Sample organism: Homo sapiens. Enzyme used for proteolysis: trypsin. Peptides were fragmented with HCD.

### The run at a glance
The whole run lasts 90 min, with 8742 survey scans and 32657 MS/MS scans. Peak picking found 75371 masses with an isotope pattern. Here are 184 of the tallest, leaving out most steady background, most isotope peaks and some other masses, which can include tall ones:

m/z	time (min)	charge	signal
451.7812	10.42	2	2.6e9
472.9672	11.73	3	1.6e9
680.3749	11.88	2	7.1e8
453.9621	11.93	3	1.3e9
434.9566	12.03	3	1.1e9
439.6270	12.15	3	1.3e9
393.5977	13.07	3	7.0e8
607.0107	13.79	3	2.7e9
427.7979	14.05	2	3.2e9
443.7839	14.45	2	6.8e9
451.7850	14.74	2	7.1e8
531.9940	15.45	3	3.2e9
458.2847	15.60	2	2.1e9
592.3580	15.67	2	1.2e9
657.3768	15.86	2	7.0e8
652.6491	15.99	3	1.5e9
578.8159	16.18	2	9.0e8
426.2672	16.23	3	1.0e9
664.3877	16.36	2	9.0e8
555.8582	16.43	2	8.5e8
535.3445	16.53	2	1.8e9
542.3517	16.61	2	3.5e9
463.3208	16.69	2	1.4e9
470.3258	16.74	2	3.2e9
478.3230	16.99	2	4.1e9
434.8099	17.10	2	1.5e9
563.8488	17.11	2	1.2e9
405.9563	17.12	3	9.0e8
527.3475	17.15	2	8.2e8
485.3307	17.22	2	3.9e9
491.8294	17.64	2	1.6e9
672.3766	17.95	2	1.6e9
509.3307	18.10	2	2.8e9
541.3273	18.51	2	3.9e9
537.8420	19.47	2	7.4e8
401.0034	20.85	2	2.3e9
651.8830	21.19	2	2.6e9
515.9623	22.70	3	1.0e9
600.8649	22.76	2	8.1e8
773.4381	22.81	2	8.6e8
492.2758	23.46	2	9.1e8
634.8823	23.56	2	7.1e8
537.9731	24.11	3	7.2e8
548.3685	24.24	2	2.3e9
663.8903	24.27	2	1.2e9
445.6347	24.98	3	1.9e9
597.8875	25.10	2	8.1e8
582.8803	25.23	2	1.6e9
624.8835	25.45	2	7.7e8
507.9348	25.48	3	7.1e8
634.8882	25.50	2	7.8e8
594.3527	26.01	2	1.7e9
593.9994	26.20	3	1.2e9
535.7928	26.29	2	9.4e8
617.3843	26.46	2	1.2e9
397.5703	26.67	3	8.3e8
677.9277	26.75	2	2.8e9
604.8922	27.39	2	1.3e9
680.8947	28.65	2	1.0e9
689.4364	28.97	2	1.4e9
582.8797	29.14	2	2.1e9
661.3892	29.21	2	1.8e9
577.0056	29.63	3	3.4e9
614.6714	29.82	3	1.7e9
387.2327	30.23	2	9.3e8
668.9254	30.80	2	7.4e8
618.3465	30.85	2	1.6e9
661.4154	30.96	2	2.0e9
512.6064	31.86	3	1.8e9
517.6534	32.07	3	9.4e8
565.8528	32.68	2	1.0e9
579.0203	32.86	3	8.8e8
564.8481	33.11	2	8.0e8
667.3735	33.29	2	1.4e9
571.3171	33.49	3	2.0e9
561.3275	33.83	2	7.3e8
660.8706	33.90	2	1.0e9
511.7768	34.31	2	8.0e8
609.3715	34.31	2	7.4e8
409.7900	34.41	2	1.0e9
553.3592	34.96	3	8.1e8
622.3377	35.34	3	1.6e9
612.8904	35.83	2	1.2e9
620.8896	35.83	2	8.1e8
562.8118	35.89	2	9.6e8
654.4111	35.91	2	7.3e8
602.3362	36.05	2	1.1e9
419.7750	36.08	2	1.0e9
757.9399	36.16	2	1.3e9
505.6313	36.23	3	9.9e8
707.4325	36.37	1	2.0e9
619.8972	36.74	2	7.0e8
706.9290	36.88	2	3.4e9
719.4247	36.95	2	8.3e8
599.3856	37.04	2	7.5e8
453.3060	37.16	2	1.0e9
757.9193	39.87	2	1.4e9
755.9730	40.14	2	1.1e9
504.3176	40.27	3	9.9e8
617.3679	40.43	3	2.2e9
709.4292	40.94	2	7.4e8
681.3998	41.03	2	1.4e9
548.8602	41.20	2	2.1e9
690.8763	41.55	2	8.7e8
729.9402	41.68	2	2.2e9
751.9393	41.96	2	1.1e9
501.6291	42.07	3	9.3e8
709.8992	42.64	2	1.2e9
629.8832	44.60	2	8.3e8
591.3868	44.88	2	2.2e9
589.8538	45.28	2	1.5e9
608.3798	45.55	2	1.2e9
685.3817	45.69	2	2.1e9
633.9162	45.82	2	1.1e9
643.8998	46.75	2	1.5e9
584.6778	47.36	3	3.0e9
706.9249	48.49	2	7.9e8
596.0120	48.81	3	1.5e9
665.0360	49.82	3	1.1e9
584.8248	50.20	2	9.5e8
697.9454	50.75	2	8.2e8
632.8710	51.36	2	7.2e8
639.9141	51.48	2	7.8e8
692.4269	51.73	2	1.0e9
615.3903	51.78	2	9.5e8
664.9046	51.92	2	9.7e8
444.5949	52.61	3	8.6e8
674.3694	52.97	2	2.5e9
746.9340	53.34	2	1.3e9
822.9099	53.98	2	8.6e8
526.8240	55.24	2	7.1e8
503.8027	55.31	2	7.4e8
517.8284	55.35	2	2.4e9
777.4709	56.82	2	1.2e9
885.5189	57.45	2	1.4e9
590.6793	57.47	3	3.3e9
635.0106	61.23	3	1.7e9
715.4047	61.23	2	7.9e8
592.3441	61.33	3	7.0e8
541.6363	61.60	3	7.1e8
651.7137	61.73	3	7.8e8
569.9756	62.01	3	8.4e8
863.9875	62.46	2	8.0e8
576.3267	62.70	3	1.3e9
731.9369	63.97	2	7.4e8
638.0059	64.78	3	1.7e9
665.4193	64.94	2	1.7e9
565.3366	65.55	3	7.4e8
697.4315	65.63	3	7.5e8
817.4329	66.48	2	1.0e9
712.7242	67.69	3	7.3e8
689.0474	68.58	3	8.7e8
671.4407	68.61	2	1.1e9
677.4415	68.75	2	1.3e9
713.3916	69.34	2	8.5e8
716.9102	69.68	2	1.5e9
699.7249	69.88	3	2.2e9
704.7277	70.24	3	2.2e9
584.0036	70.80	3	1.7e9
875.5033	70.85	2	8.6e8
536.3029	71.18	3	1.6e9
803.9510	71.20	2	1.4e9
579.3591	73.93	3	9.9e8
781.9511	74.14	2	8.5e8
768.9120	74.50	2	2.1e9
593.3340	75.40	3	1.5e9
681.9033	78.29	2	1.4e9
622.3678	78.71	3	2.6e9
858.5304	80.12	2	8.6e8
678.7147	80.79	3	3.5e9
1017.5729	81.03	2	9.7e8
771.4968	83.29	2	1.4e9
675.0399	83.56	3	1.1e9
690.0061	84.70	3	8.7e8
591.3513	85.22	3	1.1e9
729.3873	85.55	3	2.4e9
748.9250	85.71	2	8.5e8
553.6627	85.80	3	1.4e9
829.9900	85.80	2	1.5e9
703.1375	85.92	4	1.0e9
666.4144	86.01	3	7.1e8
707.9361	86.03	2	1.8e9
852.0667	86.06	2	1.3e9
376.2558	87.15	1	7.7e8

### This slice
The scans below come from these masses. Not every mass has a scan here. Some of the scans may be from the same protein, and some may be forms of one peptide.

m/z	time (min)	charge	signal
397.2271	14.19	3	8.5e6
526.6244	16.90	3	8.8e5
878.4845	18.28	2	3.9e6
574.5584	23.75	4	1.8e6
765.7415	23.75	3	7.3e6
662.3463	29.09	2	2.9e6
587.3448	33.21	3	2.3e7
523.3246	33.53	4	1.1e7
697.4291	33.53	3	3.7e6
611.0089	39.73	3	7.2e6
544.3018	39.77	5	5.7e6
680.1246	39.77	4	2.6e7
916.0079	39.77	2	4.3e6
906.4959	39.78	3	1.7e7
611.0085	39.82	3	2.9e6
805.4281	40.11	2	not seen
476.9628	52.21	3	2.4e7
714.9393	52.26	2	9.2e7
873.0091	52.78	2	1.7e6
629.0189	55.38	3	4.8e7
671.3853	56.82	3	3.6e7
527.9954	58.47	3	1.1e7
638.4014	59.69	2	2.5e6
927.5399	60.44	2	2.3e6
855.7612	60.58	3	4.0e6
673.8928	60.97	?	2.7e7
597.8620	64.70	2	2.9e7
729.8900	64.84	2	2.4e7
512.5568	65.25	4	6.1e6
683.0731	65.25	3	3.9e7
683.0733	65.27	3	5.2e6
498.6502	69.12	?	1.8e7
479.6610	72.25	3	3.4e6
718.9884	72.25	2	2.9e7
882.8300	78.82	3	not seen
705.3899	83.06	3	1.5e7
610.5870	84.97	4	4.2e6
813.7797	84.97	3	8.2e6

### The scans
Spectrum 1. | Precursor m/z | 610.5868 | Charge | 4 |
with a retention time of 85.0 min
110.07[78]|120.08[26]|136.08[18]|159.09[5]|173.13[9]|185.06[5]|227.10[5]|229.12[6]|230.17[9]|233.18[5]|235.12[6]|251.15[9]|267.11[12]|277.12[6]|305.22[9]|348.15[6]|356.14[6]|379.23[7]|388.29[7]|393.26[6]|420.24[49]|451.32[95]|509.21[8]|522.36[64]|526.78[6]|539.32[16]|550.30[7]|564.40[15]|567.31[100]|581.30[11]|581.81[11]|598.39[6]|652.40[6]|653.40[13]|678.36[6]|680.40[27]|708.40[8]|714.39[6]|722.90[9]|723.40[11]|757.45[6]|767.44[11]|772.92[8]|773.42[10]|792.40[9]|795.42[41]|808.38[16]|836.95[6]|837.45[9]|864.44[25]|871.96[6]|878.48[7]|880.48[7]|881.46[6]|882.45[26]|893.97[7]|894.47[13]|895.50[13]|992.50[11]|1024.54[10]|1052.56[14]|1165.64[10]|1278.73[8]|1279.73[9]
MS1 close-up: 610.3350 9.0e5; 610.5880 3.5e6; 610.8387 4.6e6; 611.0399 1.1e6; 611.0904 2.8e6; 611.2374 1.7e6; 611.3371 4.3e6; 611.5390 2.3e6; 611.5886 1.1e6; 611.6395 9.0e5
Ions assigned: 451.32: y1 +K(tmtpro) | 522.36: y2 +A | 653.40: y3 +M | 767.44: y4 +N | 895.50: y5 +Q | 1024.54: y6 +E | 581.30: y7^2 +H | 722.90: y10^2 +GLL | 880.48: y13^2 +DSL | 420.24: b1 +(tmtpro)-D | 567.31: b2 +F | 680.40: b3 +I | 795.42: b4 +D | 882.45: b5 +S | 1052.56: b7 +LG | 1165.64: b8 +L | 1278.73: b9 +L | 708.40: b10^2 +H | 772.92: b11^2 +E | 836.95: b12^2 +Q | 893.97: b13^2 +N | 878.48: y5-NH3 | 714.39: y10-NH3^2 | 871.96: y13-NH3^2 | 864.44: b5-H2O | 539.32: a2 | 652.40: a3 | 229.12: int ID | 251.15: int LH | 267.11: int HE | 509.21: int HEQN | 110.07: H immonium | 120.08: F immonium | 305.22: cleaved tag | 581.81: y7^2+i | 723.40: y10^2+i | 773.42: b11^2+i | 837.45: b12^2+i | 894.47: b13^2+i | 1279.73: b9+i
Peptide: (tmtpro)-DFIDSLGLLHEQNMAK(tmtpro)
Confidence: 0.99
From: Eukaryotic translation initiation factor 3 subunit M (EIF3M, Q7L2H7)

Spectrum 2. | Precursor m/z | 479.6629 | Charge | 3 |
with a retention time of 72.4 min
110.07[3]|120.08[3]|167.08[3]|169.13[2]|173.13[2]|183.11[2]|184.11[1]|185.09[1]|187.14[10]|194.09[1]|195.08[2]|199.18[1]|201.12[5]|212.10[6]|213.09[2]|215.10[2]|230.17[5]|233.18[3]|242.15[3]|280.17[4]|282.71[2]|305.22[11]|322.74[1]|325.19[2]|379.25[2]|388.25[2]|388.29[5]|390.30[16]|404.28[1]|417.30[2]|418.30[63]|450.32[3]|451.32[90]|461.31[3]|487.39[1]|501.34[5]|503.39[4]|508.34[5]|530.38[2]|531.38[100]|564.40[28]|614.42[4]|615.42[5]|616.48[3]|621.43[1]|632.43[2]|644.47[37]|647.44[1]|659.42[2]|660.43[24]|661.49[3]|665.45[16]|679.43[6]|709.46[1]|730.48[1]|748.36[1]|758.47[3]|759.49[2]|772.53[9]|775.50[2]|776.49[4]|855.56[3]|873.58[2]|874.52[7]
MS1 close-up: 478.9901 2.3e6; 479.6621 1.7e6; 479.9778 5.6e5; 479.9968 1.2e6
Ions assigned: 451.32: y1 +K(tmtpro) | 564.40: y2 +I | 282.71: y2^2 | 665.45: y3 +T | 418.30: b1 +(tmtpro)-I | 531.38: b2 +L | 644.47: b3 +L | 772.53: b4 +Q | 873.58: b5 +T | 647.44: y3-H2O | 775.50: y4-H2O | 776.49: y4-NH3 | 388.25: y4-H2O^2 | 501.34: y6-H2O^2 | 855.56: b5-H2O | 390.30: a1 | 503.39: a2 | 242.15: int LQ | 305.22: cleaved tag
Peptide: (tmtpro)-ILLQTIK(tmtpro)
Confidence: 0.85
Lower-ranked matches: (tmtpro)-IILQTIK(tmtpro) (0.10)
From: Cyclin-K (CCNK, O75909) (or a close relative)

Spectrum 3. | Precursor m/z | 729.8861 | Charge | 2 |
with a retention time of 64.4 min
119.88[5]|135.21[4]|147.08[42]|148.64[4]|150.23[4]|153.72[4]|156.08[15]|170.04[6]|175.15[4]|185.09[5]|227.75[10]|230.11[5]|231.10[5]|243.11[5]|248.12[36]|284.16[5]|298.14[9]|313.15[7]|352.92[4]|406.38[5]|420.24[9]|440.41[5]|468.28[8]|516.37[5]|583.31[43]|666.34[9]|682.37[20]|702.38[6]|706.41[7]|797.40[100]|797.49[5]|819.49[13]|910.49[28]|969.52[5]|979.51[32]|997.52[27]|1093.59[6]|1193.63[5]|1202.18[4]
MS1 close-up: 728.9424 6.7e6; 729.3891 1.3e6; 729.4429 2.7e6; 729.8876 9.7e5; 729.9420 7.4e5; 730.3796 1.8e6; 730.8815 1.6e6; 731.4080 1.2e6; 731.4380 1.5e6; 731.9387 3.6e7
Ions assigned: 147.08: y1 +Q | 248.12: y2 +T | 468.28: b1 +(tmtpro)-Y | 583.31: b2 +D | 682.37: b3 +V | 797.40: b4 +D | 910.49: b5 +L | 997.52: b6 +S | 230.11: y2-H2O | 231.10: y2-NH3 | 979.51: b6-H2O | 1193.63: b8-H2O | 969.52: a6
Peptide: (tmtpro)-YDVDLSLTTQ
Confidence: 0.99
From: Protein SON (SON, P18583)

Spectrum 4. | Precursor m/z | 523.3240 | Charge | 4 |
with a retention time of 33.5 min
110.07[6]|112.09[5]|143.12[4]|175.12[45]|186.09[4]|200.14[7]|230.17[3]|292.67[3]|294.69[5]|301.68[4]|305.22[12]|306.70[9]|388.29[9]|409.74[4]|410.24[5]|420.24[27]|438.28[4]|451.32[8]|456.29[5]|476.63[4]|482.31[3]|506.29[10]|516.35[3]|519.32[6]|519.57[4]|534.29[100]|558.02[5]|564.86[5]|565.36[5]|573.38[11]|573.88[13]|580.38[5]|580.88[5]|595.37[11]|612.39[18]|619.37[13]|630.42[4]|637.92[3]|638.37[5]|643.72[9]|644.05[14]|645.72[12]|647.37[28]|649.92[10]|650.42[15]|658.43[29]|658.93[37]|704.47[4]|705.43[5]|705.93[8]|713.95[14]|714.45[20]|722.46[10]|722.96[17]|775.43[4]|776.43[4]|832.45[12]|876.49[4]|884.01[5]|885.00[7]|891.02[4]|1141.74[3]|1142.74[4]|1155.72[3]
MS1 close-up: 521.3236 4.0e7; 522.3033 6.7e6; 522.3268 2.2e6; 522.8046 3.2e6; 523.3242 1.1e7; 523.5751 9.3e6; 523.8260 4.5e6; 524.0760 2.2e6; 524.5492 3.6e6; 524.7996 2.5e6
Ions assigned: 175.12: y1 +R | 612.39: y5 | 306.70: y5^2 | 573.38: y7^2 +TK(tmtpro) | 658.43: y9^2 +GI | 722.46: y10^2 +Q | 420.24: b1 +(tmtpro)-D | 534.29: b2 +N | 647.37: b3 +I | 775.43: b4 +Q | 832.45: b5 +G | 595.37: y5-NH3 | 564.86: y7-NH3^2 | 649.92: y9-NH3^2 | 713.95: y10-NH3^2 | 506.29: a2 | 619.37: a3 | 186.09: int QG | 438.28: int PAIR | 704.47: int GITK(tmtpro) | 112.09: R-NH3 immonium | 305.22: cleaved tag | 565.36: y7-NH3^2+i | 573.88: y7^2+i | 650.42: y9-NH3^2+i | 658.93: y9^2+i | 714.45: y10-NH3^2+i | 722.96: y10^2+i
Peptide: (tmtpro)-DNIQGITK(tmtpro)PAIRR
Confidence: 0.99
From: Histone H4 (H4C1, P62805)

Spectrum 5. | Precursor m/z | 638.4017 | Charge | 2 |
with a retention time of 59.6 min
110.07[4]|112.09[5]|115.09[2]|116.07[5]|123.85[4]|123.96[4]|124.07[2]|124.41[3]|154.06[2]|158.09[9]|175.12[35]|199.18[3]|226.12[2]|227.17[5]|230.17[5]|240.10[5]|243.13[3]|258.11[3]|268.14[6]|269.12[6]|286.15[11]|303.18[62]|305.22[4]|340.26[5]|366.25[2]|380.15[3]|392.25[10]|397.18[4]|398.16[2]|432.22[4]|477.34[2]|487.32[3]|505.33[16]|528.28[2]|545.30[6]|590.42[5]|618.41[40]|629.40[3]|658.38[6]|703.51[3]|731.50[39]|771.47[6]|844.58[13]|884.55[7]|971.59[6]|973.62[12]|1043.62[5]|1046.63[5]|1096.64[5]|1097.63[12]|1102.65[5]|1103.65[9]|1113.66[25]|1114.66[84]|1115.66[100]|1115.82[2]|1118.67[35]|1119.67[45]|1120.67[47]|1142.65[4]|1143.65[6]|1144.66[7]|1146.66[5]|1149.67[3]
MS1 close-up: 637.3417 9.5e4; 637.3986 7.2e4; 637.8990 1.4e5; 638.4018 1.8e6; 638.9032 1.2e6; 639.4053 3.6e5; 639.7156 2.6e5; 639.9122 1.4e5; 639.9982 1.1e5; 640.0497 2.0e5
Ions assigned: 175.12: y1 +R | 303.18: y2 +Q | 432.22: y3 +E | 545.30: y4 +L | 658.38: y5 +L | 771.47: y6 +L | 884.55: y7 +L | 392.25: b1 +(tmtpro)-S | 505.33: b2 +L | 618.41: b3 +L | 731.50: b4 +L | 844.58: b5 +L | 973.62: b6 +E | 158.09: y1-NH3 | 286.15: y2-NH3 | 528.28: y4-NH3 | 487.32: b2-H2O | 477.34: a2 | 590.42: a3 | 703.51: a4 | 629.40: p-H2O^2 | 340.26: int LLL | 112.09: R-NH3 immonium | 305.22: cleaved tag
Peptide: (tmtpro)-SLLLLEQR
Confidence: 0.99
From: DNA repair-scaffolding protein (SPIDR, Q14159)

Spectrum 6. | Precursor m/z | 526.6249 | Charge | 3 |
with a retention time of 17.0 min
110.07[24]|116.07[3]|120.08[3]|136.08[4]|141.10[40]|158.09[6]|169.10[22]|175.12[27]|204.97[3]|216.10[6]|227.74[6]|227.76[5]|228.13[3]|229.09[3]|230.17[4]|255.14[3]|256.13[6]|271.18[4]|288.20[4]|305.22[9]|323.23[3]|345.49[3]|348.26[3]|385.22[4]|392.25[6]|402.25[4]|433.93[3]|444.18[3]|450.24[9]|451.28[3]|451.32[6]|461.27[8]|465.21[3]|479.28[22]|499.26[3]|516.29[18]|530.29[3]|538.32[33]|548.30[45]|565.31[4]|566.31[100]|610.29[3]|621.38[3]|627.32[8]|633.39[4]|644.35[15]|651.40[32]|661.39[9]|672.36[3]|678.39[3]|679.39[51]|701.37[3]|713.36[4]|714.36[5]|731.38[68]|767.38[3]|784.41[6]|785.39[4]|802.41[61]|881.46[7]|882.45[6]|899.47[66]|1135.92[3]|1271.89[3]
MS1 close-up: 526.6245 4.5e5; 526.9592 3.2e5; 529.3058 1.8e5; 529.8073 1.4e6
Ions assigned: 175.12: y1 +R | 288.20: y2 +L | 402.25: y3 +N | 516.29: y4 +N | 644.35: y5 +Q | 731.38: y6 +S | 802.41: y7 +A | 899.47: y8 +P | 450.24: y8^2 | 392.25: b1 +(tmtpro)-S | 479.28: b2 +S | 566.31: b3 +S | 679.39: b4 +L | 158.09: y1-NH3 | 271.18: y2-NH3 | 385.22: y3-NH3 | 499.26: y4-NH3 | 627.32: y5-NH3 | 713.36: y6-H2O | 714.36: y6-NH3 | 784.41: y7-H2O | 785.39: y7-NH3 | 881.46: y8-H2O | 882.45: y8-NH3 | 461.27: b2-H2O | 548.30: b3-H2O | 661.39: b4-H2O | 451.28: a2 | 538.32: a3 | 651.40: a4 | 141.10: int PA-CO | 169.10: int PA | 216.10: int SQ | 228.13: int NL | 229.09: int NN | 256.13: int PAS | 444.18: int SQNN | 305.22: cleaved tag
Peptide: (tmtpro)-SSSLPASQNNLR
Confidence: 0.99
From: ADP-ribosylation factor-like protein 2-binding protein (ARL2BP, Q9Y2Y0)

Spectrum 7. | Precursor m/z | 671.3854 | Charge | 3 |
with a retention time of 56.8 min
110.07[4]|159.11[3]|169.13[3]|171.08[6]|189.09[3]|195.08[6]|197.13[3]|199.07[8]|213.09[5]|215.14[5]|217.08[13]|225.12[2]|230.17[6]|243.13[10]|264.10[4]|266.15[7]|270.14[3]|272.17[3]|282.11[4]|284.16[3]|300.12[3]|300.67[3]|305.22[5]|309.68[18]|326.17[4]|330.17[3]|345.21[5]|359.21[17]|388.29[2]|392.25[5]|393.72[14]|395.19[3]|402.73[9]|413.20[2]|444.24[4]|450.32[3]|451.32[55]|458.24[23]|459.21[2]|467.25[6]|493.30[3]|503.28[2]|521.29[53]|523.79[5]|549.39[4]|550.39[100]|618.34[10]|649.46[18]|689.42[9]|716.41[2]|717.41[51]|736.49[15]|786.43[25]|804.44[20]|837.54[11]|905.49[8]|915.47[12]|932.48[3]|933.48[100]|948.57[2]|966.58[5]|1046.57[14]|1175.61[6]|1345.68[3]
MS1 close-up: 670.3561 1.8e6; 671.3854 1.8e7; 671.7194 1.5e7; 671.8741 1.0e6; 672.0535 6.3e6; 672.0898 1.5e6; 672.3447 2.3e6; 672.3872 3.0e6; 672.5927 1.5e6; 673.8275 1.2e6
Ions assigned: 451.32: y1 +K(tmtpro) | 550.39: y2 +V | 649.46: y3 +V | 736.49: y4 +S | 837.54: y5 +T | 966.58: y6 +E | 392.25: b1 +(tmtpro)-S | 521.29: b2 +E | 618.34: b3 +P | 717.41: b4 +V | 804.44: b5 +S | 933.48: b6 +E | 1046.57: b7 +I | 1175.61: b8 +E | 948.57: y6-H2O | 503.28: b2-H2O | 786.43: b5-H2O | 915.47: b6-H2O | 1345.68: b10-H2O | 493.30: a2 | 689.42: a4 | 905.49: a6 | 169.13: int PV-CO | 171.08: int TS-H2O | 189.09: int TS | 197.13: int PV | 199.07: int SE-H2O | 215.14: int EI-CO | 217.08: int SE | 225.12: int EI-H2O | 243.13: int EI | 266.15: int PVS-H2O | 284.16: int PVS | 326.17: int EPV | 330.17: int SEI | 413.20: int EPVS | 459.21: int SEIE | 305.22: cleaved tag
Peptide: (tmtpro)-SEPVSEIETSVVK(tmtpro)
Confidence: 0.99
From: Pleckstrin homology domain-containing family A member 5 (PLEKHA5, Q9HAU0)

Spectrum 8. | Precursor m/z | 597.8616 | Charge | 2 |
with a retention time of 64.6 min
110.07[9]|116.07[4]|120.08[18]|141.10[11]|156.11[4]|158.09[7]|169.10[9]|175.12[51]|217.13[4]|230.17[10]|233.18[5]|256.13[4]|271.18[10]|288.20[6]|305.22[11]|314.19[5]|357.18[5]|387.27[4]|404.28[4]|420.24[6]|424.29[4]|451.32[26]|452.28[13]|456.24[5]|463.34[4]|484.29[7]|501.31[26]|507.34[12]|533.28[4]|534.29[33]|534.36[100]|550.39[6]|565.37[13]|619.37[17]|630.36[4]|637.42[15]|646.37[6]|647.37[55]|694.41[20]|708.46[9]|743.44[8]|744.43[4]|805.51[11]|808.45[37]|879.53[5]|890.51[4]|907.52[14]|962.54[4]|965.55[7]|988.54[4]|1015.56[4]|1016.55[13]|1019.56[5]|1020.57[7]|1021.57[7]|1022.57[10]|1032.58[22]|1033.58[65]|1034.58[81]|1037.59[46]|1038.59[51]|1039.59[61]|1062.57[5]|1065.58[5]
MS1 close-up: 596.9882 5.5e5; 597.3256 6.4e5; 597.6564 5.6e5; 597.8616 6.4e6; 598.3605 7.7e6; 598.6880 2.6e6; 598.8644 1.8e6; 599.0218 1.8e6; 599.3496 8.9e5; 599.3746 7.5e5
Ions assigned: 175.12: y1 +R | 288.20: y2 +I | 387.27: y3 +V | 501.31: y4 +N | 630.36: y5 +E | 743.44: y6 +L | 452.28: b1 +(tmtpro)-F | 565.37: b2 +L | 694.41: b3 +E | 808.45: b4 +N | 907.52: b5 +V | 158.09: y1-NH3 | 271.18: y2-NH3 | 484.29: y4-NH3 | 424.29: a1 | 879.53: a5 | 357.18: int LEN | 456.24: int LENV | 120.08: F immonium | 305.22: cleaved tag
Peptide: (tmtpro)-FLENVIR
Confidence: 0.99
From: Histone H4 (H4C1, P62805)

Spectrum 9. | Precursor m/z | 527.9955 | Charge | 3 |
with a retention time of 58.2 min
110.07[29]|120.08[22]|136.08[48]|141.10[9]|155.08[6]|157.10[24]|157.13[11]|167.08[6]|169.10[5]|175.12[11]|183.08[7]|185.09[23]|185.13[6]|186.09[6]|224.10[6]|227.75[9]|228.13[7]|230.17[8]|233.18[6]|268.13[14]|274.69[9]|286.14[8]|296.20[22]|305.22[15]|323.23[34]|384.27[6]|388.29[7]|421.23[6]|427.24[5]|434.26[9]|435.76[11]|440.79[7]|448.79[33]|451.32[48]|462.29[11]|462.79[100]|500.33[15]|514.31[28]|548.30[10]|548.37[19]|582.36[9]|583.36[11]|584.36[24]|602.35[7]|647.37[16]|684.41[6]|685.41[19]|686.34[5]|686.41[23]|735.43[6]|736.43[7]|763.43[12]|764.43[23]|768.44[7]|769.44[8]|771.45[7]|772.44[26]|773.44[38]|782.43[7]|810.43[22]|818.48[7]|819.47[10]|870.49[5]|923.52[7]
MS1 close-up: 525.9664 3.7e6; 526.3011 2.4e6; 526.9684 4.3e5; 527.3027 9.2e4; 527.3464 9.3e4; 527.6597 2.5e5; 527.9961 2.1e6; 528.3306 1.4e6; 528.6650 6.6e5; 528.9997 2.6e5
Ions assigned: -
Peptide: unidentified

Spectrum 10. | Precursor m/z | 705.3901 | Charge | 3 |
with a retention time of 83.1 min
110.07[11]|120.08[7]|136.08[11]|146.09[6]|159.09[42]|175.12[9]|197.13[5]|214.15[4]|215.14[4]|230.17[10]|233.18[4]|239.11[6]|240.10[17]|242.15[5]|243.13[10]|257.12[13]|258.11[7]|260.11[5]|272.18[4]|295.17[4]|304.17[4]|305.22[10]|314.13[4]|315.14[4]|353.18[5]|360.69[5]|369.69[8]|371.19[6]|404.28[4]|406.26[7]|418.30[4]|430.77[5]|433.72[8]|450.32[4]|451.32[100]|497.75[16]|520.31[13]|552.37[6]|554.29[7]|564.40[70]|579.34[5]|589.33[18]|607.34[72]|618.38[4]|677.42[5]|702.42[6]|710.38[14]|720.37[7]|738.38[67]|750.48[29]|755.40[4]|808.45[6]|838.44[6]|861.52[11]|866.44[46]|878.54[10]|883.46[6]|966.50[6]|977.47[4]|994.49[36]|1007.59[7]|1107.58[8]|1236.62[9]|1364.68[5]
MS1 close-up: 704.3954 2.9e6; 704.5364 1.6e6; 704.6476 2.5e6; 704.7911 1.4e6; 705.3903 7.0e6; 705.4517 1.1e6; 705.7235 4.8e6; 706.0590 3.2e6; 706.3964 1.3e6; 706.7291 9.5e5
Ions assigned: 451.32: y1 +K(tmtpro) | 564.40: y2 +I | 750.48: y3 +W | 878.54: y4 +Q | 1007.59: y5 +E | 406.26: b1 +(tmtpro)-T | 520.31: b2 +N | 607.34: b3 +S | 738.38: b4 +M | 866.44: b5 +Q | 994.49: b6 +Q | 1107.58: b7 +L | 1236.62: b8 +E | 1364.68: b9 +Q | 861.52: y4-NH3 | 589.33: b3-H2O | 720.37: b4-H2O | 977.47: b6-NH3 | 579.34: a3 | 710.38: a4 | 838.44: a5 | 966.50: a6 | 214.15: int QL-CO | 215.14: int LE-CO | 240.10: int EQ-H2O | 242.15: int QL | 243.13: int LE | 257.12: int QQ | 258.11: int EQ | 260.11: int MQ | 315.14: int QW | 353.18: int QLE-H2O | 371.19: int QLE | 159.09: W immonium | 305.22: cleaved tag
Peptide: (tmtpro)-TNSMQQLEQWIK(tmtpro)
Confidence: 0.99
From: Pleckstrin homology domain-containing family A member 5 (PLEKHA5, Q9HAU0)

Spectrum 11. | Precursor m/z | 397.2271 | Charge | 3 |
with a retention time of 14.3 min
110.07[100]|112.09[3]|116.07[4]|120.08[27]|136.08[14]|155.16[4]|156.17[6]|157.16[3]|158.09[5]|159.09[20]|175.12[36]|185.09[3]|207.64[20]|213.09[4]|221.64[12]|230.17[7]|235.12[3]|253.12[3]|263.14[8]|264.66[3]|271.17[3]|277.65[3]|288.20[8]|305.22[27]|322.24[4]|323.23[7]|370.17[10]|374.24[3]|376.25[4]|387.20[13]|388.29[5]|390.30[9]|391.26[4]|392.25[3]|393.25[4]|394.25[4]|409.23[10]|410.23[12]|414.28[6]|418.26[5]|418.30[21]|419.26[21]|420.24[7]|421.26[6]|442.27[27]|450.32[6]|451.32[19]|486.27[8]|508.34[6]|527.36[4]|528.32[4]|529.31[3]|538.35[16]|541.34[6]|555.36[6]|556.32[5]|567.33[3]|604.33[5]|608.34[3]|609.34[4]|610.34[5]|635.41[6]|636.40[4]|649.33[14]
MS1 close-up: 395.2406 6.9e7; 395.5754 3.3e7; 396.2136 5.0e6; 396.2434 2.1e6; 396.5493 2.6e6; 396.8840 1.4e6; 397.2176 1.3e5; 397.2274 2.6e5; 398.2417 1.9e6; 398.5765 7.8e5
Ions assigned: 175.12: y1 +R | 387.20: y3 +PD | 486.27: y4 +V | 649.33: y5 +Y | 442.27: b1 +(tmtpro)-H | 221.64: b1^2 | 541.34: b2 +V | 271.17: b2^2 | 158.09: y1-NH3 | 370.17: y3-NH3 | 414.28: a1 | 110.07: H immonium | 112.09: R-NH3 immonium | 136.08: Y immonium | 305.22: cleaved tag
Peptide: (tmtpro)-HVYVPDR
Confidence: 0.95
From: Pleckstrin homology domain-containing family A member 5 (PLEKHA5, Q9HAU0)

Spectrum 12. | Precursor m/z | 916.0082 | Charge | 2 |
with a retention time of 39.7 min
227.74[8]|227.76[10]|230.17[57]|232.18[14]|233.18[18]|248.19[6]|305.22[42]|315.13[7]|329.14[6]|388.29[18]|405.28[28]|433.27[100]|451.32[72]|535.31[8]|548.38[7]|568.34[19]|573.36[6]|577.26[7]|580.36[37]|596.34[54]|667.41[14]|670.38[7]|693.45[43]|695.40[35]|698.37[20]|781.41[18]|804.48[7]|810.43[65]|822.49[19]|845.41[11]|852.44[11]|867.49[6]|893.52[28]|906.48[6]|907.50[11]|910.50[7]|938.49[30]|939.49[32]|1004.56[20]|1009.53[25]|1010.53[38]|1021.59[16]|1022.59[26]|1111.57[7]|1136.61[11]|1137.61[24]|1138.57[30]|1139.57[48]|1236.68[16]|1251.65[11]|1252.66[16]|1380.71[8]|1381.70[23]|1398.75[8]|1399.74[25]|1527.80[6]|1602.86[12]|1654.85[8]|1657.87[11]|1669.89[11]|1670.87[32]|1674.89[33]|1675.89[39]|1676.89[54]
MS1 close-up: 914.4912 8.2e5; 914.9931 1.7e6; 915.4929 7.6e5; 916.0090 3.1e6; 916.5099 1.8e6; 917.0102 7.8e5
Ions assigned: 451.32: y1 +K(tmtpro) | 580.36: y2 +E | 693.45: y3 +L | 822.49: y4 +E | 893.52: y5 +A | 1021.59: y6 +Q | 1136.61: y7 +D | 1398.75: y9 +YV | 433.27: b1 +(tmtpro)-Q | 596.34: b2 +Y | 695.40: b3 +V | 810.43: b4 +D | 938.49: b5 +Q | 1009.53: b6 +A | 1138.57: b7 +E | 1251.65: b8 +L | 1380.71: b9 +E | 804.48: y4-H2O | 1004.56: y6-NH3 | 405.28: a1 | 568.34: a2 | 667.41: a3 | 910.50: a5 | 907.50: p-NH3^2 | 315.13: int DQA | 329.14: int QAE | 305.22: cleaved tag | 939.49: b5+i | 1252.66: b8+i
Peptide: (tmtpro)-QYVDQAELEK(tmtpro)
Confidence: 0.99
From: Hydroxymethylglutaryl-CoA synthase, cytoplasmic (HMGCS1, Q01581)

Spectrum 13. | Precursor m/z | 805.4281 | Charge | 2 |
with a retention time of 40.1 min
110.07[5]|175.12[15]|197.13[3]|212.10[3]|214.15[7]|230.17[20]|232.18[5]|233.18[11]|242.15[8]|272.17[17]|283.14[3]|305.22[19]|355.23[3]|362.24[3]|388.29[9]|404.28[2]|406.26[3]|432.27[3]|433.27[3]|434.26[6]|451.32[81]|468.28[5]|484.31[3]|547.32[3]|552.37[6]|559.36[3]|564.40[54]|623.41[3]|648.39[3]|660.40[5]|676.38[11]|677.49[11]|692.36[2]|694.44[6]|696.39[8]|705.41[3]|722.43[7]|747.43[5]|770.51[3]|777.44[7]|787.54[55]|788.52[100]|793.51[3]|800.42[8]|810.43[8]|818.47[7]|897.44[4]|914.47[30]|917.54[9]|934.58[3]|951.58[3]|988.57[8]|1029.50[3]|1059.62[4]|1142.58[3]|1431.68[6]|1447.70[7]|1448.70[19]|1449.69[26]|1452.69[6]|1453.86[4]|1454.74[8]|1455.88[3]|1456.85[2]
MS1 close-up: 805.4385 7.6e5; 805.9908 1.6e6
Ions assigned: 175.12: y1 +R | 800.42: y7 | 914.47: y8 +N | 1029.50: y9 +D | 1142.58: y10 +L | 468.28: b1 +(tmtpro)-Y | 696.39: b3 +LD | 810.43: b4 +N | 897.44: y8-NH3 | 305.22: cleaved tag
Peptide: (tmtpro)-YLDNPNALTER
Confidence: 0.90
From: KN motif and ankyrin repeat domain-containing protein 2 (KANK2, Q63ZY3)
Likely co-fragmented peptide: (tmtpro)-GGGALSAVAATK(tmtpro) (2+), giving 451.32: y1 | 547.32: b4 | 552.37: y2 | 623.41: y3 | 660.40: b5 | 694.44: y4 | 747.43: b6 | 793.51: y5 | 818.47: b7 | 917.54: b8 | 951.58: y7 | 988.57: b9 | 1059.62: b10

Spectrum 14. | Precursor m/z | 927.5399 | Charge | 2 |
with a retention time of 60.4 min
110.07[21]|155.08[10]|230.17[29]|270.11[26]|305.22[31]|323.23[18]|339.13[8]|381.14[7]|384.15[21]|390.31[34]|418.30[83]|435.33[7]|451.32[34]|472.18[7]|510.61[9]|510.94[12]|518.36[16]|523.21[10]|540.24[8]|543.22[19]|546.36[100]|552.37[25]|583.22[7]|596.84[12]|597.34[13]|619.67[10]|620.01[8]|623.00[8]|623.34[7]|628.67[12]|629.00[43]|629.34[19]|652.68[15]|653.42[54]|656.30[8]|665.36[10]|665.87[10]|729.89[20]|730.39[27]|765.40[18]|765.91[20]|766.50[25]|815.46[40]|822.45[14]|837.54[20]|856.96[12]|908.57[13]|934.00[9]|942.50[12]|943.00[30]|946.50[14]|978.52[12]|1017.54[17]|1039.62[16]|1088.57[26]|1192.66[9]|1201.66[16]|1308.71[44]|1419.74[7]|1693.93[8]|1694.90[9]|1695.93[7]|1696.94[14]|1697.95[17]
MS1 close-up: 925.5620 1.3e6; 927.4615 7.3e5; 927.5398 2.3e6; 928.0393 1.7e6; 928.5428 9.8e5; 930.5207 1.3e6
Ions assigned: 451.32: y1 +K(tmtpro) | 552.37: y2 +T | 653.42: y3 +T | 766.50: y4 +I | 837.54: y5 +A | 908.57: y6 +A | 1039.62: y7 +M | 1308.71: y10 +PGD | 418.30: b1 +(tmtpro)-L | 546.36: b2 +Q | 815.46: b5 +PGD | 946.50: b6 +M | 1017.54: b7 +A | 1088.57: b8 +A | 1201.66: b9 +I | 1419.74: y11-NH3 | 390.31: a1 | 518.36: a2 | 155.08: int PG | 270.11: int PGD | 472.18: int PGDMA | 543.22: int PGDMAA | 305.22: cleaved tag
Peptide: (tmtpro)-LQPGDMAAITTK(tmtpro)
Confidence: 0.99
From: Superkiller complex protein 2 (SKIC2, Q15477)

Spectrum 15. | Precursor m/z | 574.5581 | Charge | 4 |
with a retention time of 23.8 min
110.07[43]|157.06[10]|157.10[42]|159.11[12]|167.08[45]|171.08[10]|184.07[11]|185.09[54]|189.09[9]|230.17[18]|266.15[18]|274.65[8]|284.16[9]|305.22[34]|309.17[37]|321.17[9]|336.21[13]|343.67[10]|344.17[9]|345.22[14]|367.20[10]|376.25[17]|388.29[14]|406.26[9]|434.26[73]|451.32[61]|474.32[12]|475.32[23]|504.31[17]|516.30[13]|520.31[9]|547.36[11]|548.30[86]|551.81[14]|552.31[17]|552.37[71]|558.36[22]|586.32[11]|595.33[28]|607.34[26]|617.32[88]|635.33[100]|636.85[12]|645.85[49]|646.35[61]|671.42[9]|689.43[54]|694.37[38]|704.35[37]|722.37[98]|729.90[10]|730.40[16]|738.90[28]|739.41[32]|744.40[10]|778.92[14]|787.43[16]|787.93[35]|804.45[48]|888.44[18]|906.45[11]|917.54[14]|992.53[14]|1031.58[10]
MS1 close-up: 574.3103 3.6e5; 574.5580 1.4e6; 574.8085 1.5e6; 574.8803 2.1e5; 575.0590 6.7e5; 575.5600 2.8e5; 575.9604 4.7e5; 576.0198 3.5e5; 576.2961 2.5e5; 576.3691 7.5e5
Ions assigned: 451.32: y1 +K(tmtpro) | 552.37: y2 +T | 689.43: y3 +H | 345.22: y3^2 | 804.45: y4 +D | 917.54: y5 +L | 1031.58: y6 +N | 516.30: y6^2 | 551.81: y7^2 +A | 595.33: y8^2 +S | 645.85: y9^2 +T | 738.90: y11^2 +SV | 787.43: y12^2 +P | 434.26: b1 +(tmtpro)-E | 548.30: b2 +N | 635.33: b3 +S | 722.37: b4 +S | 906.45: b6 +PS | 671.42: y3-H2O | 336.21: y3-H2O^2 | 586.32: y8-H2O^2 | 636.85: y9-H2O^2 | 729.90: y11-H2O^2 | 730.40: y11-NH3^2 | 778.92: y12-NH3^2 | 617.32: b3-H2O | 704.35: b4-H2O | 888.44: b6-H2O | 406.26: a1 | 520.31: a2 | 607.34: a3 | 694.37: a4 | 157.10: int SP-CO | 167.08: int SP-H2O | 171.08: int TS-H2O | 185.09: int SP | 189.09: int TS | 266.15: int PSV-H2O | 284.16: int PSV | 110.07: H immonium | 305.22: cleaved tag | 552.31: y7^2+i | 646.35: y9^2+i | 739.41: y11^2+i
Peptide: (tmtpro)-ENSSPSVTSANLDHTK(tmtpro)
Confidence: 0.99
From: Cyclin-K (CCNK, O75909)

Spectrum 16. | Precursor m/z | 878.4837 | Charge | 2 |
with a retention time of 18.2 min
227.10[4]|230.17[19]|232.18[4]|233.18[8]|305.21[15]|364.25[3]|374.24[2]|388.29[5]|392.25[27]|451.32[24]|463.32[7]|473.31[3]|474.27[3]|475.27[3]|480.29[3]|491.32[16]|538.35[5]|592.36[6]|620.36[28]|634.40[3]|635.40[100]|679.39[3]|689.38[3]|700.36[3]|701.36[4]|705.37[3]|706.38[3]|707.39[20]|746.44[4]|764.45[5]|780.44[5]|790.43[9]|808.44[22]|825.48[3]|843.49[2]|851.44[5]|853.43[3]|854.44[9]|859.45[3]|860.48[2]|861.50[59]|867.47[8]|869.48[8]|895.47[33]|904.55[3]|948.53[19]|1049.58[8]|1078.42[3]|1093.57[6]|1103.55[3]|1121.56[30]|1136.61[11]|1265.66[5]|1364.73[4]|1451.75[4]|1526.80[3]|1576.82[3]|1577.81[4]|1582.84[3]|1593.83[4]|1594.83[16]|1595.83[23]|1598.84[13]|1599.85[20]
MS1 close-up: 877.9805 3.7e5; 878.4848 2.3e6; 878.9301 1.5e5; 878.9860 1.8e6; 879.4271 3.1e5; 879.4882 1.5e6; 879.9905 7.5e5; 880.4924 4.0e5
Ions assigned: 451.32: y1 +K(tmtpro) | 538.35: y2 +S | 635.40: y3 +P | 764.45: y4 +E | 861.50: y5 +P | 948.53: y6 +S | 1049.58: y7 +T | 1136.61: y8 +S | 1265.66: y9 +E | 1364.73: y10 +V | 392.25: b1 +(tmtpro)-S | 491.32: b2 +V | 620.36: b3 +E | 707.39: b4 +S | 808.44: b5 +T | 895.47: b6 +S | 1121.56: b8 +PE | 746.44: y4-H2O | 843.49: y5-H2O | 473.31: b2-H2O | 689.38: b4-H2O | 790.43: b5-H2O | 1103.55: b8-H2O | 364.25: a1 | 463.32: a2 | 592.36: a3 | 679.39: a4 | 780.44: a5 | 867.47: a6 | 1093.57: a8 | 869.48: p-H2O^2 | 227.10: int PE | 305.21: cleaved tag
Peptide: (tmtpro)-SVESTSPEPSK(tmtpro)
Confidence: 0.99
From: Protein SON (SON, P18583)

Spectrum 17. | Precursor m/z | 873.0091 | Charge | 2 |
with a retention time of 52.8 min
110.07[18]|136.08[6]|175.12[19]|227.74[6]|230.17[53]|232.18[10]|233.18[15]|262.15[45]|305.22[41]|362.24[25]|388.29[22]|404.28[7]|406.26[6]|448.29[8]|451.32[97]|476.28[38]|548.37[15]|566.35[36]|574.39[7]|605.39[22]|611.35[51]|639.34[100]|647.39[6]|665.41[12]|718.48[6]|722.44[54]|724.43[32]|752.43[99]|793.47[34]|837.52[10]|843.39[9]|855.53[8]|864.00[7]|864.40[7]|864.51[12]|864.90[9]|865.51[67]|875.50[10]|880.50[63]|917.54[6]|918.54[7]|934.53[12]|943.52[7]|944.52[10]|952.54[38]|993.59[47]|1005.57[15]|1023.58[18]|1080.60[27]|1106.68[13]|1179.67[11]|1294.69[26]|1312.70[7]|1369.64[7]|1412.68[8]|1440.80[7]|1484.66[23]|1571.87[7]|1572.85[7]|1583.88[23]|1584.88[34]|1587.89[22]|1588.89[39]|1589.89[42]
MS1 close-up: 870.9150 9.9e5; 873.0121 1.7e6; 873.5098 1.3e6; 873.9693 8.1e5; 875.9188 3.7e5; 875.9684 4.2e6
Ions assigned: 451.32: y1 +K(tmtpro) | 566.35: y2 +D | 665.41: y3 +V | 722.44: y4 +G | 793.47: y5 +A | 880.50: y6 +S | 993.59: y7 +L | 1106.68: y8 +I | 362.24: b1 +(tmtpro)-G | 476.28: b2 +N | 639.34: b3 +Y | 752.43: b4 +I | 865.51: b5 +L | 952.54: b6 +S | 1023.58: b7 +A | 1080.60: b8 +G | 1179.67: b9 +V | 1294.69: b10 +D | 934.53: b6-H2O | 1005.57: b7-H2O | 448.29: a2 | 611.35: a3 | 724.43: a4 | 837.52: a5 | 864.00: p-H2O^2 | 136.08: Y immonium | 305.22: cleaved tag | 864.51: p-H2O^2+i
Peptide: (tmtpro)-GNYILSAGVDK(tmtpro)
Confidence: 0.99
From: F-box-like/WD repeat-containing protein TBL1X (TBL1X, O60907)

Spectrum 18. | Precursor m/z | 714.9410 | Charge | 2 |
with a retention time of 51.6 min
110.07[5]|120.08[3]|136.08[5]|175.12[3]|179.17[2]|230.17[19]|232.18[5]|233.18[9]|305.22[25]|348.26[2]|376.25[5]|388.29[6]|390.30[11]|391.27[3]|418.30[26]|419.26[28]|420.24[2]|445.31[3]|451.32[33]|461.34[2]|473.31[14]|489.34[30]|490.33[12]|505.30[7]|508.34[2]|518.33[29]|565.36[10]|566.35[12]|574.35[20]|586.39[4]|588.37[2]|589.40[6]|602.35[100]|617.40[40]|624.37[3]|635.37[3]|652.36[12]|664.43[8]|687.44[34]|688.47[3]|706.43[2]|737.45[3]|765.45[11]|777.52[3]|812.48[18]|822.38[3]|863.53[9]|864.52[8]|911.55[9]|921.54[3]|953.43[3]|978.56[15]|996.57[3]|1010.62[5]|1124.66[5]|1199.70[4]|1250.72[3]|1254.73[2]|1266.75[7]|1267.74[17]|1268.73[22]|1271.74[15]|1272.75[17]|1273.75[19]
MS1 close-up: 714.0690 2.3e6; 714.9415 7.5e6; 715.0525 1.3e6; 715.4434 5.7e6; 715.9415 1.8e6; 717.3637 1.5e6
Ions assigned: 451.32: y1 +K(tmtpro) | 508.34: y2 +G | 565.36: y3 +G | 664.43: y4 +V | 777.52: y5 +I | 376.25: b1 +(tmtpro)-A | 505.30: b2 +E | 652.36: b3 +F | 765.45: b4 +I | 864.52: b5 +V | 921.54: b6 +G | 978.56: b7 +G | 490.33: y2-H2O | 348.26: a1 | 624.37: a3 | 737.45: a4 | 706.43: p-NH3^2 | 120.08: F immonium | 305.22: cleaved tag
Peptide: (tmtpro)-AEFIVGGK(tmtpro)
Confidence: 0.99
From: Casein kinase I isoform alpha (CSNK1A1, P48729)

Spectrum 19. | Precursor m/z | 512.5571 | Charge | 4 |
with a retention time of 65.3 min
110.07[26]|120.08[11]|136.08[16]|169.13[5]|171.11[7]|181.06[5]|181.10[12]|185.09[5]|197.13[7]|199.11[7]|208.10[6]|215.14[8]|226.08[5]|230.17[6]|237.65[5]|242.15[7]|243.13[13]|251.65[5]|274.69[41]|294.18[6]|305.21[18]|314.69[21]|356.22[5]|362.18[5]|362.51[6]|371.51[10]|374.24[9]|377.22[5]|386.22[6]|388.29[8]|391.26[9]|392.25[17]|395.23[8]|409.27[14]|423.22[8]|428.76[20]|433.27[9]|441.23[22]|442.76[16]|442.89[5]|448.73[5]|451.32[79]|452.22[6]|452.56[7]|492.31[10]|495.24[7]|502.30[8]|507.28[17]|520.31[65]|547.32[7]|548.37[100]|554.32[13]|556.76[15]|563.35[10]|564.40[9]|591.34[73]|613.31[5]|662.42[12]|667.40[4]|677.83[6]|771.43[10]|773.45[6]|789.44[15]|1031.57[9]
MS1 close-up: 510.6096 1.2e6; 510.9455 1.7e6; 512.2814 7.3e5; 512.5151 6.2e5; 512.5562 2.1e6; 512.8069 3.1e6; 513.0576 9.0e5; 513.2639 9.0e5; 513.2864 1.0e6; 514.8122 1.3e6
Ions assigned: 451.32: y1 +K(tmtpro) | 548.37: y2 +P | 274.69: y2^2 | 662.42: y3 +N | 392.25: b1 +(tmtpro)-S | 520.31: b2 +Q | 591.34: b3 +A | 789.44: b5 +PT | 1031.57: b7 +LE | 773.45: y4-NH3 | 502.30: b2-H2O | 771.43: b5-H2O | 492.31: a2 | 563.35: a3 | 171.11: int PT-CO | 181.10: int PT-H2O | 197.13: int TL-H2O | 199.11: int PT | 215.14: int TL | 242.15: int LQ | 243.13: int LE | 356.22: int LEL | 441.23: int PTLE | 554.32: int PTLEL | 667.40: int PTLELL | 305.21: cleaved tag
Peptide: (tmtpro)-SQAPTLELLQNPK(tmtpro)
Confidence: 0.99
From: E3 ubiquitin-protein ligase TRIM4 (TRIM4, Q9C037)

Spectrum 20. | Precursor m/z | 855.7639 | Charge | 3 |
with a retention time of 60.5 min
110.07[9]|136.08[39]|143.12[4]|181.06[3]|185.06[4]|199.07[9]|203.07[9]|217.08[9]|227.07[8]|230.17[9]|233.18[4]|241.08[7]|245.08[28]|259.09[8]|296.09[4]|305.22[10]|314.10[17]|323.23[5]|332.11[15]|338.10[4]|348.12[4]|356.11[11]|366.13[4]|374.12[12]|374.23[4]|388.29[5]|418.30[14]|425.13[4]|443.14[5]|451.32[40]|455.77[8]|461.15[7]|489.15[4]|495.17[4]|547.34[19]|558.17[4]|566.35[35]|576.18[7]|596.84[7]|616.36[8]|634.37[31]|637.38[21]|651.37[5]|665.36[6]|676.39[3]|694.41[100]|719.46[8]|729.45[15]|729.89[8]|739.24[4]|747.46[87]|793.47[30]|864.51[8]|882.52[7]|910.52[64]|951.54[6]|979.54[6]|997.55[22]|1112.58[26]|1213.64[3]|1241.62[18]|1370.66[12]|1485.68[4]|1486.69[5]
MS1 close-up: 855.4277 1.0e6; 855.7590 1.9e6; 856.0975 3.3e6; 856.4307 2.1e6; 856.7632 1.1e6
Ions assigned: 451.32: y1 +K(tmtpro) | 566.35: y2 +D | 637.38: y3 +A | 694.41: y4 +G | 793.47: y5 +V | 864.51: y6 +A | 951.54: y7 +S | 418.30: b1 +(tmtpro)-L | 547.34: b2 +E | 634.37: b3 +S | 747.46: b4 +L | 910.52: b5 +Y | 997.55: b6 +S | 1112.58: b7 +D | 1241.62: b8 +E | 1370.66: b9 +E | 1485.68: b10 +D | 676.39: y4-H2O | 616.36: b3-H2O | 729.45: b4-H2O | 979.54: b6-H2O | 719.46: a4 | 882.52: a5 | 185.06: int SD-H2O | 199.07: int ES-H2O | 203.07: int SD | 217.08: int ES | 227.07: int DE-H2O | 241.08: int EE-H2O | 245.08: int DE | 259.09: int EE | 314.10: int SDE-H2O | 332.11: int SDE | 348.12: int YSD-H2O | 356.11: int DEE-H2O | 366.13: int YSD | 374.12: int DEE | 461.15: int SDEE | 489.15: int DEED | 495.17: int YSDE | 136.08: Y immonium | 305.22: cleaved tag | 1486.69: b10+i
Peptide: (tmtpro)-LESLYSDEEDESAVGADK(tmtpro)
Confidence: 0.99
From: Solute carrier family 12 member 4 (SLC12A4, Q9UP95)

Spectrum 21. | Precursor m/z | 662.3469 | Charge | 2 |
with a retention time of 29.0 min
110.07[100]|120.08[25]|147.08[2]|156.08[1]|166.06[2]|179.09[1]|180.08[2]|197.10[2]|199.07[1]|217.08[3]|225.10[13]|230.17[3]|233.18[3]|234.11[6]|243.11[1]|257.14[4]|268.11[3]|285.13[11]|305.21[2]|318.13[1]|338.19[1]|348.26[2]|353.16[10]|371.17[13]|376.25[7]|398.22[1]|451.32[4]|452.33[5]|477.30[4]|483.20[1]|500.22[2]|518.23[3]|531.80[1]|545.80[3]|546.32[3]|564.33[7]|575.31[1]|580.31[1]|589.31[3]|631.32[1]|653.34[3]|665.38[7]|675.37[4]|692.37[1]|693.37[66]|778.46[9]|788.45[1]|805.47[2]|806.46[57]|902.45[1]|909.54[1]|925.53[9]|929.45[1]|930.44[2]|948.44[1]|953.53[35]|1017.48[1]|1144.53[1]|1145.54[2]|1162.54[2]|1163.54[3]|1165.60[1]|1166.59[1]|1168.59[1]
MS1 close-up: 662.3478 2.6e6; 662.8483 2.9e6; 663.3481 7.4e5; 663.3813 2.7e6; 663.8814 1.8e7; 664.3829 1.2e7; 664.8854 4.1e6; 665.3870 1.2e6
Ions assigned: 147.08: y1 +Q | 234.11: y2 +S | 371.17: y3 +H | 518.23: y4 +F | 631.32: y5 +I | 948.44: y8 +TSE | 376.25: b1 +(tmtpro)-A | 477.30: b2 +T | 564.33: b3 +S | 693.37: b4 +E | 806.46: b5 +I | 953.53: b6 +F | 545.80: b7^2 +H | 589.31: b8^2 +S | 217.08: y2-NH3 | 353.16: y3-H2O | 500.22: y4-H2O | 546.32: b3-H2O | 675.37: b4-H2O | 788.45: b5-H2O | 580.31: b8-H2O^2 | 348.26: a1 | 665.38: a4 | 778.46: a5 | 925.53: a6 | 653.34: p-H2O^2 | 197.10: int HS-CO | 225.10: int HS | 257.14: int FH-CO | 285.13: int FH | 318.13: int TSE | 398.22: int IFH | 110.07: H immonium | 120.08: F immonium | 305.21: cleaved tag
Peptide: (tmtpro)-ATSEIFHSQ
Confidence: 0.99
From: Septin-10 (SEPTIN10, Q9P0V9)

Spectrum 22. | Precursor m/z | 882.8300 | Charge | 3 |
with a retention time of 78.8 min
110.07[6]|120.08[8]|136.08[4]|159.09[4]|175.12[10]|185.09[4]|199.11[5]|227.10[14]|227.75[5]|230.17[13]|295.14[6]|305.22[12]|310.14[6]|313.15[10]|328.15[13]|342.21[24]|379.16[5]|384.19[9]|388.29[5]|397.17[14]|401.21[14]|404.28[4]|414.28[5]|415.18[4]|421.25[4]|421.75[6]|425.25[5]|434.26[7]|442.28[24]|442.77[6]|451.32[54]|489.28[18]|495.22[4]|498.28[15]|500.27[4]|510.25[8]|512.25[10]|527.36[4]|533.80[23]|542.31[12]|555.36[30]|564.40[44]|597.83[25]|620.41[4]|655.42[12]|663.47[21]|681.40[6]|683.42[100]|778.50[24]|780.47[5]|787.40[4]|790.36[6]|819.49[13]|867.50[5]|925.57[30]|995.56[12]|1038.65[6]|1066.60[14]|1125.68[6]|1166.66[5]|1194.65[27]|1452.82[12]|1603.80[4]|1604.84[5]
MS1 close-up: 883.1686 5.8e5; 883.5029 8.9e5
Ions assigned: 451.32: y1 +K(tmtpro) | 564.40: y2 +L | 663.47: y3 +V | 778.50: y4 +D | 925.57: y5 +F | 1038.65: y6 +I | 1125.68: y7 +S | 1452.82: y10 +PET | 442.28: b1 +(tmtpro)-H | 555.36: b2 +L | 683.42: b3 +Q | 342.21: b3^2 | 780.47: b4 +P | 867.50: b5 +S | 434.26: b5^2 | 995.56: b6 +Q | 498.28: b6^2 | 1066.60: b7 +A | 533.80: b7^2 | 1194.65: b8 +Q | 597.83: b8^2 | 425.25: b5-H2O^2 | 489.28: b6-H2O^2 | 414.28: a1 | 527.36: a2 | 655.42: a3 | 1166.66: a8 | 185.09: int PS | 199.11: int PE-CO | 227.10: int PE | 295.14: int QPS-H2O | 310.14: int PET-H2O | 313.15: int QPS | 328.15: int PET | 384.19: int PSQA | 415.18: int PETS | 512.25: int PSQAQ | 110.07: H immonium | 120.08: F immonium | 305.22: cleaved tag
Peptide: (tmtpro)-HLQPSQAQPETSIFDVLK(tmtpro)
Confidence: 0.99
From: Transforming acidic coiled-coil-containing protein 2 (TACC2, O95359)

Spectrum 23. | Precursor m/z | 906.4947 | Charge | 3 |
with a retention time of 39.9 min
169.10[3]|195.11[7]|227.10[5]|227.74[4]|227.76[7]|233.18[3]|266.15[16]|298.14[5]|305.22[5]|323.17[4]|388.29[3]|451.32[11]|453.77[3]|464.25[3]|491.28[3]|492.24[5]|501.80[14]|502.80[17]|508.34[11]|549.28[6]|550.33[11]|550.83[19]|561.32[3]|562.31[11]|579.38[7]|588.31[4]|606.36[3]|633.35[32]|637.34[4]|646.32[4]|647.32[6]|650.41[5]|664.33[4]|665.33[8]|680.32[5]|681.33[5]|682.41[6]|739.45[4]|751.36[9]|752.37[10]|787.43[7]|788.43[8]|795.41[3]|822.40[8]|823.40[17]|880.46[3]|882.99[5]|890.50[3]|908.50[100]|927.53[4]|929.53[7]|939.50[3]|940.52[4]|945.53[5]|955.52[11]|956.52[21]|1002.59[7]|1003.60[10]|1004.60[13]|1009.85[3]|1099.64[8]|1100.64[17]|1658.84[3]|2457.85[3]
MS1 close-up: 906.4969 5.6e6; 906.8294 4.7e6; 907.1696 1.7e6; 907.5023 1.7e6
Ions assigned: 451.32: y1 +K(tmtpro) | 508.34: y2 +G | 579.38: y3 +A | 650.41: y4 +A | 1002.59: y8 | 501.80: y8^2 | 1099.64: y9 +P | 550.33: y9^2 | 491.28: b2 +(tmtpro)-GE | 562.31: b3 +A | 633.35: b4 +A | 787.43: b6 +PG | 955.52: b8 +PA | 908.50: y17-H2O^2 | 927.53: a8 | 169.10: int AP | 195.11: int PP | 227.10: int PE | 266.15: int PAP | 298.14: int APE | 323.17: int APGP | 492.24: int PPAPE | 305.22: cleaved tag
Peptide: (tmtpro)-GEAAPGPAPPAPEATPPPASAAGK(tmtpro)
Confidence: 0.90
From: Ribosome biogenesis protein SLX9 homolog (SLX9, Q9NSI2)

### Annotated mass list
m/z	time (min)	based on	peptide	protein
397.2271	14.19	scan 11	(tmtpro)-HVYVPDR	PLEKHA5
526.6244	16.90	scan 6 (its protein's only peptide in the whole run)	(tmtpro)-SSSLPASQNNLR	ARL2BP (rests on one peptide)
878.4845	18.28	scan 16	(tmtpro)-SVESTSPEPSK(tmtpro)	SON
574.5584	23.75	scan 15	(tmtpro)-ENSSPSVTSANLDHTK(tmtpro)	CCNK
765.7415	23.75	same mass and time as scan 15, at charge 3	(tmtpro)-ENSSPSVTSANLDHTK(tmtpro)	CCNK
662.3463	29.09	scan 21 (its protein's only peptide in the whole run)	(tmtpro)-ATSEIFHSQ	SEPTIN10 (rests on one peptide)
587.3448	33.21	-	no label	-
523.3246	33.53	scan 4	(tmtpro)-DNIQGITK(tmtpro)PAIRR	H4C1
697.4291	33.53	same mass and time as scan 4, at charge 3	(tmtpro)-DNIQGITK(tmtpro)PAIRR	H4C1
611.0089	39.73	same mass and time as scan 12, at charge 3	(tmtpro)-QYVDQAELEK(tmtpro)	HMGCS1
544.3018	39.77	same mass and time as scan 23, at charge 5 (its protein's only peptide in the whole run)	(tmtpro)-GEAAPGPAPPAPEATPPPASAAGK(tmtpro)	SLX9 (rests on one peptide)
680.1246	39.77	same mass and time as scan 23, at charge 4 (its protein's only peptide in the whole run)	(tmtpro)-GEAAPGPAPPAPEATPPPASAAGK(tmtpro)	SLX9 (rests on one peptide)
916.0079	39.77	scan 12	(tmtpro)-QYVDQAELEK(tmtpro)	HMGCS1
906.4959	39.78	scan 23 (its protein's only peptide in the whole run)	(tmtpro)-GEAAPGPAPPAPEATPPPASAAGK(tmtpro)	SLX9 (rests on one peptide)
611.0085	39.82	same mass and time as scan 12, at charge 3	(tmtpro)-QYVDQAELEK(tmtpro)	HMGCS1
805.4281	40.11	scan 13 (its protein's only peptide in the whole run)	(tmtpro)-YLDNPNALTER	KANK2 (rests on one peptide)
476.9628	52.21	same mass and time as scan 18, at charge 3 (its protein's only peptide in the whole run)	(tmtpro)-AEFIVGGK(tmtpro)	CSNK1A1 (rests on one peptide)
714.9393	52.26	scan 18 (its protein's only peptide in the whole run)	(tmtpro)-AEFIVGGK(tmtpro)	CSNK1A1 (rests on one peptide)
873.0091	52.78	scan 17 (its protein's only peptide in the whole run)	(tmtpro)-GNYILSAGVDK(tmtpro)	TBL1X (rests on one peptide)
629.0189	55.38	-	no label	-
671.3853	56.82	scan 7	(tmtpro)-SEPVSEIETSVVK(tmtpro)	PLEKHA5
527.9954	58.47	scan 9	no label	-
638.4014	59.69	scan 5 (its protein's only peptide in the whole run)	(tmtpro)-SLLLLEQR	SPIDR (rests on one peptide)
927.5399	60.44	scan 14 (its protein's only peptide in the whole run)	(tmtpro)-LQPGDMAAITTK(tmtpro)	SKIC2 (rests on one peptide)
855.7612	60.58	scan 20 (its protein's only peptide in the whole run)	(tmtpro)-LESLYSDEEDESAVGADK(tmtpro)	SLC12A4 (rests on one peptide)
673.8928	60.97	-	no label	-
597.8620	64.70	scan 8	(tmtpro)-FLENVIR	H4C1
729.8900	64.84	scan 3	(tmtpro)-YDVDLSLTTQ	SON
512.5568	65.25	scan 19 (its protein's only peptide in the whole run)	(tmtpro)-SQAPTLELLQNPK(tmtpro)	TRIM4 (rests on one peptide)
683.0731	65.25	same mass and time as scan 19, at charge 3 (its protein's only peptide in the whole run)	(tmtpro)-SQAPTLELLQNPK(tmtpro)	TRIM4 (rests on one peptide)
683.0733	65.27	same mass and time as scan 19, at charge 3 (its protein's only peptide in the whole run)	(tmtpro)-SQAPTLELLQNPK(tmtpro)	TRIM4 (rests on one peptide)
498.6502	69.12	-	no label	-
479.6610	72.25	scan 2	(tmtpro)-ILLQTIK(tmtpro)	CCNK (or a close relative)
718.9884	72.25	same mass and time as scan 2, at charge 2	(tmtpro)-ILLQTIK(tmtpro)	CCNK (or a close relative)
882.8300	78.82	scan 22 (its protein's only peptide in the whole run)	(tmtpro)-HLQPSQAQPETSIFDVLK(tmtpro)	TACC2 (rests on one peptide)
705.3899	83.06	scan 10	(tmtpro)-TNSMQQLEQWIK(tmtpro)	PLEKHA5
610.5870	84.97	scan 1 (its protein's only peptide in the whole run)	(tmtpro)-DFIDSLGLLHEQNMAK(tmtpro)	EIF3M (rests on one peptide)
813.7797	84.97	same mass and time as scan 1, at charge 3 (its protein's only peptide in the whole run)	(tmtpro)-DFIDSLGLLHEQNMAK(tmtpro)	EIF3M (rests on one peptide)

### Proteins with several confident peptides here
- Scans 2 and 15: 2 peptides of Cyclin-K (CCNK, O75909). These scans cover residues 6-21 and 146-152 of its 580 residues. 1 of the peptides could also come from a close relative.
- Scans 3 and 16: 2 peptides of Protein SON (SON, P18583). These scans cover residues 278-288 and 1626-1635 of its 2426 residues.
- Scans 4 and 8: 2 peptides of Histone H4 (H4C1, P62805). These scans cover residues 25-37 and 62-68 of its 103 residues.
- Scans 7, 10 and 11: 3 peptides of Pleckstrin homology domain-containing family A member 5 (PLEKHA5, Q9HAU0). These scans cover residues 408-419, 588-594 and 828-840 of its 1116 residues.